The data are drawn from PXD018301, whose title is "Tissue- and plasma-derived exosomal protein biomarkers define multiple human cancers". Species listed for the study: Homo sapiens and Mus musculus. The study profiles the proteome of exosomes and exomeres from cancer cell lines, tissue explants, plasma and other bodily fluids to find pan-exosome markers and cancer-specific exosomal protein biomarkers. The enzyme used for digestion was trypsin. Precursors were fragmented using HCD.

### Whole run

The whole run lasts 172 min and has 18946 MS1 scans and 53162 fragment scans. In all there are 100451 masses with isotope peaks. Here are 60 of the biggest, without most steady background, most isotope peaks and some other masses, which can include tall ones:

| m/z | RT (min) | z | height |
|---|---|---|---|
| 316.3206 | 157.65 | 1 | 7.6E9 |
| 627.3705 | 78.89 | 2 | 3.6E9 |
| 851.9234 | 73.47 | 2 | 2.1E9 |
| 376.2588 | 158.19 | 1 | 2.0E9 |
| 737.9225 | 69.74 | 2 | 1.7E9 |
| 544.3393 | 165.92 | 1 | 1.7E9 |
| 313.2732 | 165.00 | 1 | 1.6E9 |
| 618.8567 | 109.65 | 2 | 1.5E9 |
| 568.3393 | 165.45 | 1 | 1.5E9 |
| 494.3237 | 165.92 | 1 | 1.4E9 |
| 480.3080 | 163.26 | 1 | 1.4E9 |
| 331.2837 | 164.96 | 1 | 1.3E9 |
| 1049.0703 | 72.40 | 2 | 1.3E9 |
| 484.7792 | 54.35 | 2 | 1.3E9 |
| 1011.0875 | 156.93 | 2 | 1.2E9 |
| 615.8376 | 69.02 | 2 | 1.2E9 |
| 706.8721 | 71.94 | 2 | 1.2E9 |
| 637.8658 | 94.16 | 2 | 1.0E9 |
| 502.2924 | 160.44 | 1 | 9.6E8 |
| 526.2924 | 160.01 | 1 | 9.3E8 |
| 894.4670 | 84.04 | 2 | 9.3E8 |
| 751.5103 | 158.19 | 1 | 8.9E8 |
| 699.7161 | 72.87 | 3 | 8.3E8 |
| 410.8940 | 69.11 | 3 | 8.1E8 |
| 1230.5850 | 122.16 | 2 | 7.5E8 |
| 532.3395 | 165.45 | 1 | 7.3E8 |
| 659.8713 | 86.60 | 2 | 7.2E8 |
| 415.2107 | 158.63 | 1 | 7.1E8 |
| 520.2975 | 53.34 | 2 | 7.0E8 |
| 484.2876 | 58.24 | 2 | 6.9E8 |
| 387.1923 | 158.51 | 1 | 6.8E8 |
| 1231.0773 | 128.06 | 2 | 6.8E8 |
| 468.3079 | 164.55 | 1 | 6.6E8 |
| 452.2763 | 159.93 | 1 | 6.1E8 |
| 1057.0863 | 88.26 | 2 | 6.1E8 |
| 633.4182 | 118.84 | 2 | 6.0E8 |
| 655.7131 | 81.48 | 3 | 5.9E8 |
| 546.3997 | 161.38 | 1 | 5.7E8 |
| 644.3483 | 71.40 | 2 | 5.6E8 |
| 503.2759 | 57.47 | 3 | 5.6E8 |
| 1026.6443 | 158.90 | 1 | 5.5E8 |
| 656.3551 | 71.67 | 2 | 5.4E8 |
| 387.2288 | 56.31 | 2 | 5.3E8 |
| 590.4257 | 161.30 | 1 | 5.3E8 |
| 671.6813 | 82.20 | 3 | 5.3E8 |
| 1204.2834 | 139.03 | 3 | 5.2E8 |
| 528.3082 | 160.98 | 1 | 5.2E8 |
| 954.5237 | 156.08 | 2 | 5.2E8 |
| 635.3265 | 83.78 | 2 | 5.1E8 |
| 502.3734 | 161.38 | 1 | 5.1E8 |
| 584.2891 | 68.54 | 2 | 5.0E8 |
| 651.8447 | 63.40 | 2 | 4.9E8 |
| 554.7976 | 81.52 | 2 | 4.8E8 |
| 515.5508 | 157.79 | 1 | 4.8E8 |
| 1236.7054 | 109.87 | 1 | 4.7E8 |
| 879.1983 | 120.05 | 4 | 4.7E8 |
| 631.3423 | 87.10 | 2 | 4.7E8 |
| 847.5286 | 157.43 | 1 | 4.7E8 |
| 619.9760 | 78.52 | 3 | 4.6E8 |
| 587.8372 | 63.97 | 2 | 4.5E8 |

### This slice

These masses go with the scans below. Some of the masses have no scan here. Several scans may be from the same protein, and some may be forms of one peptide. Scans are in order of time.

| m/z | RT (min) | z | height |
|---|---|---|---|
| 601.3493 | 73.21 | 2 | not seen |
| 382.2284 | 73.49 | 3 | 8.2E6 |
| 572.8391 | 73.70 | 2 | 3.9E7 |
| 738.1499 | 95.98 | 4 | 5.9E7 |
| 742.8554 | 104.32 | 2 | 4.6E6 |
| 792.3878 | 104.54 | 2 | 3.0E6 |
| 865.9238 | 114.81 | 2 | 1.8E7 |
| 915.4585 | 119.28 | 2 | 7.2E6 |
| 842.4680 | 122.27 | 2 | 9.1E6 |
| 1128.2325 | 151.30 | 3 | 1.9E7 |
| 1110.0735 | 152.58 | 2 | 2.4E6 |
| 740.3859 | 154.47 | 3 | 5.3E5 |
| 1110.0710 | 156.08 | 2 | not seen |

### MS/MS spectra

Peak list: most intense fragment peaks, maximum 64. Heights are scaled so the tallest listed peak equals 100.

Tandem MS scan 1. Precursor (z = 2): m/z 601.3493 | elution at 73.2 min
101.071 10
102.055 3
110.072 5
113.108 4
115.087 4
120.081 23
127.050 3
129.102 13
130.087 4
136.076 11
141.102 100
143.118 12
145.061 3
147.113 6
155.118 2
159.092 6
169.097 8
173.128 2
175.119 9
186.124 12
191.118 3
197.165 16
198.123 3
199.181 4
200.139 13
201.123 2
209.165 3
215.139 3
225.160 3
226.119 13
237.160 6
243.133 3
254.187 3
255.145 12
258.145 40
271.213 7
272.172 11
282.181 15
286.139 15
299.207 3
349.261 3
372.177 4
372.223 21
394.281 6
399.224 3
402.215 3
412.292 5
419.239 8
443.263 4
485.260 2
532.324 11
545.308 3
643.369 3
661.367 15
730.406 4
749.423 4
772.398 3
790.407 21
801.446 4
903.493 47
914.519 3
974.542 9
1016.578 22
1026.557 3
Peak annotations: 175.119 y1; 272.172 y2; 419.239 y3; 532.324 y4; 661.367 y5; 790.407 y6; 903.493 y7; 1016.578 y8; 186.124 b1; 299.207 b2; 412.292 b3; 255.145 y2-NH3; 402.215 y3-NH3; 772.398 y6-H2O; 282.181 b2-NH3; 394.281 b3-H2O; 271.213 a2; 372.177 internal LEE; 485.260 internal LLEE; 102.055 imm E; 120.081 imm F
Suggested sequence: [Carbamidomethyl]-KLLEEIFPR
Assignment confidence: 65%
Other possibilities: K[Carbamidomethyl]LLEEIFPR - 25%
Too few site-determining ions to place the modification firmly.
From: Gag-Pol polyprotein (A0A240FAT1)

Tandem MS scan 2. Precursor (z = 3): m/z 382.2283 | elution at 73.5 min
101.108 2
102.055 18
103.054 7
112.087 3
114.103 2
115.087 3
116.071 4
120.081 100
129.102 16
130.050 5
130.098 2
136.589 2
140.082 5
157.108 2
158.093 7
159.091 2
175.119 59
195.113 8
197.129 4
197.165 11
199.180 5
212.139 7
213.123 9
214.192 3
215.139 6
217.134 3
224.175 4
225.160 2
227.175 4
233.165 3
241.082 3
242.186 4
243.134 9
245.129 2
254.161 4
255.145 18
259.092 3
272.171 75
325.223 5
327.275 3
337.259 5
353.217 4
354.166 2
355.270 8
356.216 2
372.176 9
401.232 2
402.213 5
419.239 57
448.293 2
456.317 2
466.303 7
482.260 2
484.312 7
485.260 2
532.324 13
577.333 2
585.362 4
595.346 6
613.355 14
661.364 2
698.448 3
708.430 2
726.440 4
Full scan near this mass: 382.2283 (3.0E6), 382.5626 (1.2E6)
Peak annotations: 175.119 y1; 272.171 y2; 136.589 y2++; 419.239 y3; 532.324 y4; 661.364 y5; 242.186 b2; 355.270 b3; 484.312 b4; 613.355 b5; 726.440 b6; 157.108 y1-H2O; 158.093 y1-NH3; 254.161 y2-H2O; 255.145 y2-NH3; 401.232 y3-H2O; 402.213 y3-NH3; 224.175 b2-H2O; 225.160 b2-NH3; 337.259 b3-H2O; 466.303 b4-H2O; 595.346 b5-H2O; 708.430 b6-H2O; 101.108 a1; 214.192 a2; 327.275 a3; 456.317 a4; 585.362 a5; 698.448 a6; 199.180 internal LL-CO; 215.139 internal LE-CO; 217.134 internal FP-CO; 227.175 internal LL; 241.082 internal EE-H2O; 243.134 internal LE; 245.129 internal FP; 259.092 internal EE; 354.166 internal LEE-H2O; 356.216 internal LLE; 372.176 internal LEE; 485.260 internal LLEE; 102.055 imm E; 112.087 imm R-NH3; 120.081 imm F
Suggested sequence: KLLEEIFPR
Assignment confidence: 99%
From: Gag-Pol polyprotein (A0A240FAT1)

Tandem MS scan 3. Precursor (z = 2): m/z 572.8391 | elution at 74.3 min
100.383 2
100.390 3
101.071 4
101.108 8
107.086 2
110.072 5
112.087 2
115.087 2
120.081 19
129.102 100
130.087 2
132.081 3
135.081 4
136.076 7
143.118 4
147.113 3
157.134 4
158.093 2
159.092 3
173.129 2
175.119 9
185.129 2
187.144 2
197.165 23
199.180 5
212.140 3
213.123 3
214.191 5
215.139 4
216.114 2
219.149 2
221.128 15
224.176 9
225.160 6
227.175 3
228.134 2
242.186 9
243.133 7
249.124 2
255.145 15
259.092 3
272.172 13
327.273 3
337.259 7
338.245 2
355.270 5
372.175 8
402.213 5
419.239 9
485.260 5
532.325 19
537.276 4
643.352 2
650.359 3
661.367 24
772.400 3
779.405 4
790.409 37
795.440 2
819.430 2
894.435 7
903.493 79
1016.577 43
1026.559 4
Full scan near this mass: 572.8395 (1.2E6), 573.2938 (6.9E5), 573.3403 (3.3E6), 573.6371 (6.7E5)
Same neutral mass as scan 2, at another charge. Recurring here: scan 2's b2, b3, y1, y2, y3, y4 and y5.
Peak annotations: 175.119 y1; 272.172 y2; 419.239 y3; 532.325 y4; 661.367 y5; 790.409 y6; 903.493 y7; 1016.577 y8; 242.186 b2; 355.270 b3; 158.093 y1-NH3; 255.145 y2-NH3; 402.213 y3-NH3; 643.352 y5-H2O; 772.400 y6-H2O; 224.176 b2-H2O; 225.160 b2-NH3; 337.259 b3-H2O; 338.245 b3-NH3; 101.108 a1; 214.191 a2; 327.273 a3; 199.180 internal LL-CO; 215.139 internal LE-CO; 227.175 internal LL; 243.133 internal LE; 259.092 internal EE; 372.175 internal LEE; 485.260 internal LLEE; 112.087 imm R-NH3; 120.081 imm F
Suggested sequence: KLLEEIFPR
Assignment confidence: 99%
From: Gag-Pol polyprotein (A0A240FAT1)
Likely co-fragmented peptide: TFDEIASGFR, charge 2, m/z 571.78; its peaks: 249.124 b2; 537.276 y5; 650.359 y6; 779.405 y7; 894.435 y8

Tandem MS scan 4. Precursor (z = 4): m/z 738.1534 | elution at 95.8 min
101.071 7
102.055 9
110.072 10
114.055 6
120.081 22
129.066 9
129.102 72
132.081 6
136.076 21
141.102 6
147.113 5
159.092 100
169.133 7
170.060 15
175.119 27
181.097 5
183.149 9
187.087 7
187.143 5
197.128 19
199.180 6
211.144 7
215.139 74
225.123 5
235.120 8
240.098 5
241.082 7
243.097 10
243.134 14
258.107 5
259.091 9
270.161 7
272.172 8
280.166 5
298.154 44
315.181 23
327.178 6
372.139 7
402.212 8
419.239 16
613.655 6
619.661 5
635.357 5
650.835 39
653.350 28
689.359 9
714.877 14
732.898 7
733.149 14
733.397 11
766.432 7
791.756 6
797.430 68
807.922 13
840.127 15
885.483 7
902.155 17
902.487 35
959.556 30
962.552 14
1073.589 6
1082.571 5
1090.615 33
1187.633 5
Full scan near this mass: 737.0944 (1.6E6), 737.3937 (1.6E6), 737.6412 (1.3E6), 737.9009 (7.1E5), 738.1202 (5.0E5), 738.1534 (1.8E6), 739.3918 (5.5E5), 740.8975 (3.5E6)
Peak annotations: 175.119 y1; 419.239 y3; 653.350 y5; 327.178 y5++; 766.432 y6; 962.552 y8; 1090.615 y9; 797.430 y20+++; 840.127 y21+++; 902.155 y22+++; 243.134 b2; 619.661 b15+++; 402.212 y3-NH3; 1073.589 y9-NH3; 1187.633 y10-H2O; 225.123 b2-H2O; 1082.571 b18-NH3++; 102.055 a1; 215.139 a2; 732.898 parent-H2O++++; 733.149 parent-NH3++++; 169.133 internal PV-CO; 183.149 internal PL-CO; 197.128 internal PV; 211.144 internal PL; 235.120 internal PH; 315.181 internal WK; 101.071 imm Q; 110.072 imm H; 120.081 imm F; 136.076 imm Y; 159.092 imm W; 733.397 parent-NH3++++ iso1; 902.487 y22+++ iso1
Suggested sequence: EIWKPLAEAYRDRLDQPVIPHPFR with an M+3 precursor
Assignment confidence: 90%
From: Gag-Pol polyprotein (A0A240FAT1)

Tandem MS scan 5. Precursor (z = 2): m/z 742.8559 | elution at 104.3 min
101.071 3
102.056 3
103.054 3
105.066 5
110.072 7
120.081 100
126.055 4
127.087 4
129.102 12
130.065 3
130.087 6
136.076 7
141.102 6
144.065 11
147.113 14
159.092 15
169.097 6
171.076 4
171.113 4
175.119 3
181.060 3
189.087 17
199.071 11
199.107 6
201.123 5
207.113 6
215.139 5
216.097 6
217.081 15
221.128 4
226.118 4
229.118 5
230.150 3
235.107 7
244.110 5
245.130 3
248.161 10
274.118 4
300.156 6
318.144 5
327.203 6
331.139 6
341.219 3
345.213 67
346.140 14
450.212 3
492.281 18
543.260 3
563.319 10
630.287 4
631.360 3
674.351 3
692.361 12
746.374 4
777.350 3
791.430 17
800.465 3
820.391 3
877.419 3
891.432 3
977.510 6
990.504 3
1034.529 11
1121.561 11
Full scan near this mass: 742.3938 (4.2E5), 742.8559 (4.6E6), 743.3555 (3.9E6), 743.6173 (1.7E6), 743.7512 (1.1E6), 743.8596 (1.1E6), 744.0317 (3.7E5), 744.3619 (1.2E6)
Peak annotations: 147.113 y1; 248.161 y2; 345.213 y3; 492.281 y4; 563.319 y5; 692.361 y6; 791.430 y7; 977.510 y8; 1034.529 y9; 1121.561 y10; 217.081 b2; 129.102 y1-H2O; 130.087 y1-NH3; 230.150 y2-H2O; 327.203 y3-H2O; 674.351 y6-H2O; 199.071 b2-H2O; 346.140 b3-H2O; 189.087 a2; 171.113 internal PT-CO; 199.107 internal PT; 201.123 internal VE-CO; 207.113 internal FS-CO; 229.118 internal VE; 235.107 internal FS; 244.110 internal GW; 245.130 internal FP; 300.156 internal VEA; 331.139 internal SGW; 102.056 imm E; 120.081 imm F; 159.092 imm W
Suggested sequence: DTFSGWVEAFPTK
Assignment confidence: 99%
From: Gag-Pol polyprotein (A0A240FAT1)

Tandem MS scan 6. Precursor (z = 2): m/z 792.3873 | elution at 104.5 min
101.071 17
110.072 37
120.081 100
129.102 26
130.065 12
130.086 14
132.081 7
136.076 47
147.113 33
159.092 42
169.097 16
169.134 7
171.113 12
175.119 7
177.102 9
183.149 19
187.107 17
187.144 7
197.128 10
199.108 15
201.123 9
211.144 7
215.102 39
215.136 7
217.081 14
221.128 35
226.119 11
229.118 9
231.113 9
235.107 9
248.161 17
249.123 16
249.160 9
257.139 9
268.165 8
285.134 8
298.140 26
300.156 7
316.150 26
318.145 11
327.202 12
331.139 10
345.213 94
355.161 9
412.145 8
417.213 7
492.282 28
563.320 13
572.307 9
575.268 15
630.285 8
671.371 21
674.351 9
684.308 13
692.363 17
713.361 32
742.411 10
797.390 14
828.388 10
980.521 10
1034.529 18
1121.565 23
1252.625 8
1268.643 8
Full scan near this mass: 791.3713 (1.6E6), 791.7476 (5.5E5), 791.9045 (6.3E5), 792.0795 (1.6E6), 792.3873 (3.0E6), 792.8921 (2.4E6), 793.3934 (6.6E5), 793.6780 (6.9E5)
Relative to scan 5, this peptide measures about 99.06 Da heavier. Recurring here: scan 5's y1, y2, y3, y4, y5, y6, y9 and y10. Shifted by that mass: that scan's b2 to 316.150 (b3 here).
Peak annotations: 147.113 y1; 248.161 y2; 345.213 y3; 492.282 y4; 563.320 y5; 692.363 y6; 1034.529 y9; 1121.565 y10; 1268.643 y11; 215.102 b2; 316.150 b3; 129.102 y1-H2O; 130.086 y1-NH3; 327.202 y3-H2O; 674.351 y6-H2O; 298.140 b3-H2O; 187.107 a2; 171.113 internal PT-CO; 199.108 internal PT; 201.123 internal VE-CO; 217.081 internal DT; 221.128 internal TF-CO; 229.118 internal VE; 231.113 internal TF-H2O; 235.107 internal FS; 249.123 internal TF; 300.156 internal VEA; 331.139 internal SGW; 417.213 internal AFPT; 120.081 imm F; 159.092 imm W
Suggested sequence: VDTFSGWVEAFPTK
Assignment confidence: 99%
From: Gag-Pol polyprotein (A0A240FAT1)

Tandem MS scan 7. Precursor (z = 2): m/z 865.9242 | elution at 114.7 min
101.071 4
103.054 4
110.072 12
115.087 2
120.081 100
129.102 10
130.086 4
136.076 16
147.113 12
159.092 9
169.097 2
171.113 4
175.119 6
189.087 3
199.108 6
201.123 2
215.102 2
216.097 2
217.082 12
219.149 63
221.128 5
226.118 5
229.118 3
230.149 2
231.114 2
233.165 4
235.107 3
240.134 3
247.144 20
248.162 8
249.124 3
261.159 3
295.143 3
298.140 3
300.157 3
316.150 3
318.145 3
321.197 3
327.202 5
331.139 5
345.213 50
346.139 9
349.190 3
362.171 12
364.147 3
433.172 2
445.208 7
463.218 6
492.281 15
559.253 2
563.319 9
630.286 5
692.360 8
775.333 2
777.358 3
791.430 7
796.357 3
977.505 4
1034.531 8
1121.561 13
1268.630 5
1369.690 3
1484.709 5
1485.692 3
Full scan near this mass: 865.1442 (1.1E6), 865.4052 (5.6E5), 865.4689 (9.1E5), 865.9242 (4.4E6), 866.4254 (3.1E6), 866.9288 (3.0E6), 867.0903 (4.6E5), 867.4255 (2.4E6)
Compared with scan 6, the neutral mass is about 147.07 Da heavier. Recurring here: that scan's y2, y3, y4, y5, y6, y9, y10 and y11. Moved by the same mass: that scan's b2 to 362.171 (b3 here), b3 to 463.218 (b4 here).
Peak annotations: 147.113 y1; 248.162 y2; 345.213 y3; 492.281 y4; 563.319 y5; 692.360 y6; 791.430 y7; 977.505 y8; 1034.531 y9; 1121.561 y10; 1268.630 y11; 1369.690 y12; 1484.709 y13; 247.144 b2; 362.171 b3; 463.218 b4; 129.102 y1-H2O; 130.086 y1-NH3; 230.149 y2-H2O; 327.202 y3-H2O; 445.208 b4-H2O; 219.149 a2; 171.113 internal PT-CO; 189.087 internal DT-CO; 199.108 internal PT; 201.123 internal VE-CO; 215.102 internal VD; 217.082 internal DT; 221.128 internal TF-CO; 229.118 internal VE; 231.114 internal TF-H2O; 235.107 internal FS; 249.124 internal TF; 298.140 internal VDT-H2O; 300.157 internal VEA; 316.150 internal VDT; 331.139 internal SGW; 346.139 internal DTF-H2O; 364.147 internal DTF; 120.081 imm F; 159.092 imm W
Suggested sequence: FVDTFSGWVEAFPTK
Assignment confidence: 99%
From: Gag-Pol polyprotein (A0A240FAT1)

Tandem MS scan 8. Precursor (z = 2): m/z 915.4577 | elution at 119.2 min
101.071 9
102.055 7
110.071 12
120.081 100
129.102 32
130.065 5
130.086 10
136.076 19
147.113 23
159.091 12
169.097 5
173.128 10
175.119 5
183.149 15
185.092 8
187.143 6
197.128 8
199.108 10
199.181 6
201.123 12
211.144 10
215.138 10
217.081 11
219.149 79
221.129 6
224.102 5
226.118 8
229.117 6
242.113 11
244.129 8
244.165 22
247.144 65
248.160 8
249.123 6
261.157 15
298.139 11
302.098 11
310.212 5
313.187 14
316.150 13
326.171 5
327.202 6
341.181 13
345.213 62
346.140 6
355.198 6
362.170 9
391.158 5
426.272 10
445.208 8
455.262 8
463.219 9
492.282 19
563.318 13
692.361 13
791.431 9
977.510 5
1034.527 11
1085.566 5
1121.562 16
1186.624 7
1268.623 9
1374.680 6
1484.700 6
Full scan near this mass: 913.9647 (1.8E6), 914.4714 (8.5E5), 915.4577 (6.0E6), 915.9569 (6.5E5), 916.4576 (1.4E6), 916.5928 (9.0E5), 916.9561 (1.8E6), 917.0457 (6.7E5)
Relative to scan 7, this peptide measures about 99.07 Da heavier. Recurring here: scan 7's y5, y6, y7, y8, y9, y10, y11 and y13.
Peak annotations: 147.113 y1; 248.160 y2; 345.213 y3; 492.282 y4; 563.318 y5; 692.361 y6; 791.431 y7; 977.510 y8; 1034.527 y9; 1121.562 y10; 1268.623 y11; 1484.700 y13; 247.144 b2; 129.102 y1-H2O; 130.086 y1-NH3; 327.202 y3-H2O; 219.149 a2; 199.108 internal PT; 201.123 internal VE-CO; 217.081 internal DT; 221.129 internal TF-CO; 229.117 internal VE; 249.123 internal TF; 298.139 internal VDT-H2O; 316.150 internal VDT; 362.170 internal FVD; 445.208 internal EAFP; 463.219 internal FVDT; 102.055 imm E; 120.081 imm F; 159.091 imm W
Suggested sequence: VFVDTFSGWVEAFPTK
Assignment confidence: 99%
From: Gag-Pol polyprotein (A0A240FAT1)

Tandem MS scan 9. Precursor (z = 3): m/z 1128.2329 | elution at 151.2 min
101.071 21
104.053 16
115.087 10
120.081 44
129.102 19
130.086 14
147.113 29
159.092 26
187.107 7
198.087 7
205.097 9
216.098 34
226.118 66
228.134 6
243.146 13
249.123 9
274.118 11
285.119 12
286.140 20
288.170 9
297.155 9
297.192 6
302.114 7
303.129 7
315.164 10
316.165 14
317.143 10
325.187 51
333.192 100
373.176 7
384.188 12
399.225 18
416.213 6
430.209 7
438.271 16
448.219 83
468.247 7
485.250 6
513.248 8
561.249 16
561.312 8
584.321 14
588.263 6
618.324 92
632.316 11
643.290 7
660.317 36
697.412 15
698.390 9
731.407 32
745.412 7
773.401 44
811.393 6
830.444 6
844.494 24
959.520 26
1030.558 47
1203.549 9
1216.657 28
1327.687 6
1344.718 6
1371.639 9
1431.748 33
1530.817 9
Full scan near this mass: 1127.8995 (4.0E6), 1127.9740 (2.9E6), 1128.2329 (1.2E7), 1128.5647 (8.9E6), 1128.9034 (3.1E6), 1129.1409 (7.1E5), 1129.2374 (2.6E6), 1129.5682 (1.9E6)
Peak annotations: 147.113 y1; 333.192 y2; 448.219 y3; 618.324 y5; 731.407 y6; 844.494 y7; 959.520 y8; 1030.558 y9; 1216.657 y11; 1344.718 y12; 1431.748 y13; 1530.817 y14; 205.097 b2; 561.249 b5; 660.317 b6; 773.401 b7; 1203.549 b12; 129.102 y1-H2O; 130.086 y1-NH3; 316.165 y2-NH3; 430.209 y3-H2O; 216.098 y3-NH3++; 1327.687 y12-NH3; 643.290 b6-NH3; 187.107 internal VS; 226.118 internal PQ; 228.134 internal QV; 249.123 internal FT; 274.118 internal DW-CO; 285.119 internal NGP[Oxidation]; 286.140 internal VAD; 297.155 internal SQV-H2O; 302.114 internal DW; 303.129 internal SQS; 315.164 internal SQV; 317.143 internal TSQ; 325.187 internal PQV; 399.225 internal VADL; 416.213 internal TSQV; 438.271 internal PQVL; 101.071 imm Q; 104.053 imm M; 120.081 imm F; 159.092 imm W
Suggested sequence: FGMPQVLGSDNGP[Oxidation]AFTSQVSQSVADLLGIDWK with an M+2 precursor
Assignment confidence: 90%
From: Gag-Pol polyprotein (A0A240FAT1)

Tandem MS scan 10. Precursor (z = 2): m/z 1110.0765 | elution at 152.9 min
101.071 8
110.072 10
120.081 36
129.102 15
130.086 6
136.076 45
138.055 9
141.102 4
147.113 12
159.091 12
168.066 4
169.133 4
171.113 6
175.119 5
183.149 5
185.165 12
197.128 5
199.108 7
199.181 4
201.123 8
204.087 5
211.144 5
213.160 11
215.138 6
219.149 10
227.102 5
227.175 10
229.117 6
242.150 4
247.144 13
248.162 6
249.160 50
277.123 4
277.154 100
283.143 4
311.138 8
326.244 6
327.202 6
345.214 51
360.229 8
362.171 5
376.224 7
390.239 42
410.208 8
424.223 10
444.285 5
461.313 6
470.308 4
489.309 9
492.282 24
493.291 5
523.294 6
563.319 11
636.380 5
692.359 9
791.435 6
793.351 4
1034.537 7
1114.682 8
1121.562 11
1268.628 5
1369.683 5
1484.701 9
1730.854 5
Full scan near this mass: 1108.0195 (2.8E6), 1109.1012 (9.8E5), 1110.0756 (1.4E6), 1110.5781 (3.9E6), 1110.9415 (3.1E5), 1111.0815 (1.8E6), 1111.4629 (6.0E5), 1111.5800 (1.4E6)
Compared with scan 8, this peptide measures about 389.24 Da heavier. Recurring here: scan 8's y4, y5, y6, y7, y9, y10, y11 and y13. Shifted by that mass: that scan's b2 to 636.380 (b5 here).
Peak annotations: 147.113 y1; 248.162 y2; 345.214 y3; 492.282 y4; 563.319 y5; 692.359 y6; 791.435 y7; 1034.537 y9; 1121.562 y10; 1268.628 y11; 1369.683 y12; 1484.701 y13; 1730.854 y15; 277.154 b2; 390.239 b3; 489.309 b4; 636.380 b5; 129.102 y1-H2O; 130.086 y1-NH3; 327.202 y3-H2O; 249.160 a2; 461.313 a4; 171.113 internal PT-CO; 185.165 internal LV-CO; 199.108 internal PT; 199.181 internal LL-CO; 201.123 internal VE-CO; 213.160 internal LV; 219.149 internal VF-CO; 227.175 internal LL; 229.117 internal VE; 247.144 internal VF; 326.244 internal LLV; 360.229 internal LVF; 362.171 internal FVD; 120.081 imm F; 136.076 imm Y; 159.091 imm W
Suggested sequence: YLLVFVDTFSGWVEAFPTK
Assignment confidence: 99%
From: Gag-Pol polyprotein (A0A240FAT1)

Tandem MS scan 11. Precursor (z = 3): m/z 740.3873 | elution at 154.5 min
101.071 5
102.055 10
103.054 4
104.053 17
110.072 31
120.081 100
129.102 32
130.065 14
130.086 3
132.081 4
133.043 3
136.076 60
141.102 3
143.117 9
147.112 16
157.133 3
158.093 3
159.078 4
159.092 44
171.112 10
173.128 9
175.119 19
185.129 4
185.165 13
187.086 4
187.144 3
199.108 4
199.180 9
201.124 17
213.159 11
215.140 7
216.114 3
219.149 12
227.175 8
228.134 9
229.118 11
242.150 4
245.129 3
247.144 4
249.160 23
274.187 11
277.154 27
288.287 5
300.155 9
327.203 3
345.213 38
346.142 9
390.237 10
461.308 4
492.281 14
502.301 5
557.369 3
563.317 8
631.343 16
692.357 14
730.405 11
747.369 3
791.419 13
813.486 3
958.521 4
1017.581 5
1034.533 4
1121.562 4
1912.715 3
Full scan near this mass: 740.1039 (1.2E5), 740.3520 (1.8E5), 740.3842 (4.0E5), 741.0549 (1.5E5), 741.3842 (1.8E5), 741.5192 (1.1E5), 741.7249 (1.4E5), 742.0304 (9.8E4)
Same neutral mass as scan 10, in a different charge state, but 2 min later. The peaks in common include scan 10's b3, y1, y3, y4, y5, y6, y9 and y10.
Peak annotations: 147.112 y1; 345.213 y3; 492.281 y4; 563.317 y5; 692.357 y6; 1034.533 y9; 1121.562 y10; 277.154 b2; 390.237 b3; 129.102 y1-H2O; 130.086 y1-NH3; 327.203 y3-H2O; 249.160 a2; 171.112 internal PT-CO; 185.165 internal LV-CO; 199.108 internal PT; 199.180 internal LL-CO; 201.124 internal VE-CO; 213.159 internal LV; 219.149 internal VF-CO; 227.175 internal LL; 229.118 internal VE; 245.129 internal FP; 247.144 internal VF; 300.155 internal VEA; 102.055 imm E; 120.081 imm F; 136.076 imm Y; 159.092 imm W
Suggested sequence: YLLVFVDTFSGWVEAFPTK
Assignment confidence: 99%
From: Gag-Pol polyprotein (A0A240FAT1)

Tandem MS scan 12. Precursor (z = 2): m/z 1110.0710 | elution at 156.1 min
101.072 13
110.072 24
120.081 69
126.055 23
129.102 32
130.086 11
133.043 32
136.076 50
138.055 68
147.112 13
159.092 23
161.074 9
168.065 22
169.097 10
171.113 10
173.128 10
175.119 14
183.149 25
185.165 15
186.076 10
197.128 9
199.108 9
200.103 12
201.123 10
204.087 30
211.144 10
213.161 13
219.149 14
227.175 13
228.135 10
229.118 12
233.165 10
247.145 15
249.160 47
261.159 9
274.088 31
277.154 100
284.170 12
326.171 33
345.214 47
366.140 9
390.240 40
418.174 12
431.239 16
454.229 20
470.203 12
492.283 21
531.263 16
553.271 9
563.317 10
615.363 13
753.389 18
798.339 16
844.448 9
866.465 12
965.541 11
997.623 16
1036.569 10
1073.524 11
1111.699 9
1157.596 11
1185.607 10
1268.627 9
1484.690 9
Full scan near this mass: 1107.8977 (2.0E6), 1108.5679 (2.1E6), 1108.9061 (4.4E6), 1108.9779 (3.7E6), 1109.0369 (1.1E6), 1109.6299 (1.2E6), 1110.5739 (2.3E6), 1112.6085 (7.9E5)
Same precursor as scan 10, but 3 min later. Shared peaks include that scan's b2, b3, y1, y3, y4, y5, y11 and y13.
Peak annotations: 147.112 y1; 345.214 y3; 492.283 y4; 563.317 y5; 1268.627 y11; 1484.690 y13; 277.154 b2; 390.240 b3; 1185.607 b10; 129.102 y1-H2O; 130.086 y1-NH3; 249.160 a2; 120.081 imm F; 136.076 imm Y; 159.092 imm W
Suggested sequence: YLLVFVDTFSGWVEAFPTK
Assignment confidence: 99%
From: Gag-Pol polyprotein (A0A240FAT1)

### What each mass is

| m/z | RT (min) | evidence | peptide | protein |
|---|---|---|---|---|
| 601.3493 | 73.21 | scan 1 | [Carbamidomethyl]-KLLEEIFPR (site uncertain) | Gag-Pol polyprotein (A0A240FAT1) |
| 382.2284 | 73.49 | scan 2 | KLLEEIFPR | Gag-Pol polyprotein (A0A240FAT1) |
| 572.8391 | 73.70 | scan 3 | KLLEEIFPR | Gag-Pol polyprotein (A0A240FAT1) |
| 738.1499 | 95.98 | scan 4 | EIWKPLAEAYRDRLDQPVIPHPFR with an M+3 precursor | Gag-Pol polyprotein (A0A240FAT1) |
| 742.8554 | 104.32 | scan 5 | DTFSGWVEAFPTK | Gag-Pol polyprotein (A0A240FAT1) |
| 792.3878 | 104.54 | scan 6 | VDTFSGWVEAFPTK | Gag-Pol polyprotein (A0A240FAT1) |
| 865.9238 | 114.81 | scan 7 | FVDTFSGWVEAFPTK | Gag-Pol polyprotein (A0A240FAT1) |
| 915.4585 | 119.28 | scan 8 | VFVDTFSGWVEAFPTK | Gag-Pol polyprotein (A0A240FAT1) |
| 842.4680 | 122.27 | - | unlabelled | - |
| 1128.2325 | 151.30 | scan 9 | FGMPQVLGSDNGP[Oxidation]AFTSQVSQSVADLLGIDWK with an M+2 precursor | Gag-Pol polyprotein (A0A240FAT1) |
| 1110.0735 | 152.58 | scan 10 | YLLVFVDTFSGWVEAFPTK | Gag-Pol polyprotein (A0A240FAT1) |
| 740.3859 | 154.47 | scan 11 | YLLVFVDTFSGWVEAFPTK | Gag-Pol polyprotein (A0A240FAT1) |
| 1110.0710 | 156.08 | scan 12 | YLLVFVDTFSGWVEAFPTK | Gag-Pol polyprotein (A0A240FAT1) |

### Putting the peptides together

- Scans 1, 2, 3, 4, 5, 6, 7, 8, 9, 10, 11 and 12: 8 peptides of Gag-Pol polyprotein (A0A240FAT1). These scans cover residues 1467-1485, 1495-1535 and 1634-1657 of its 1734 residues.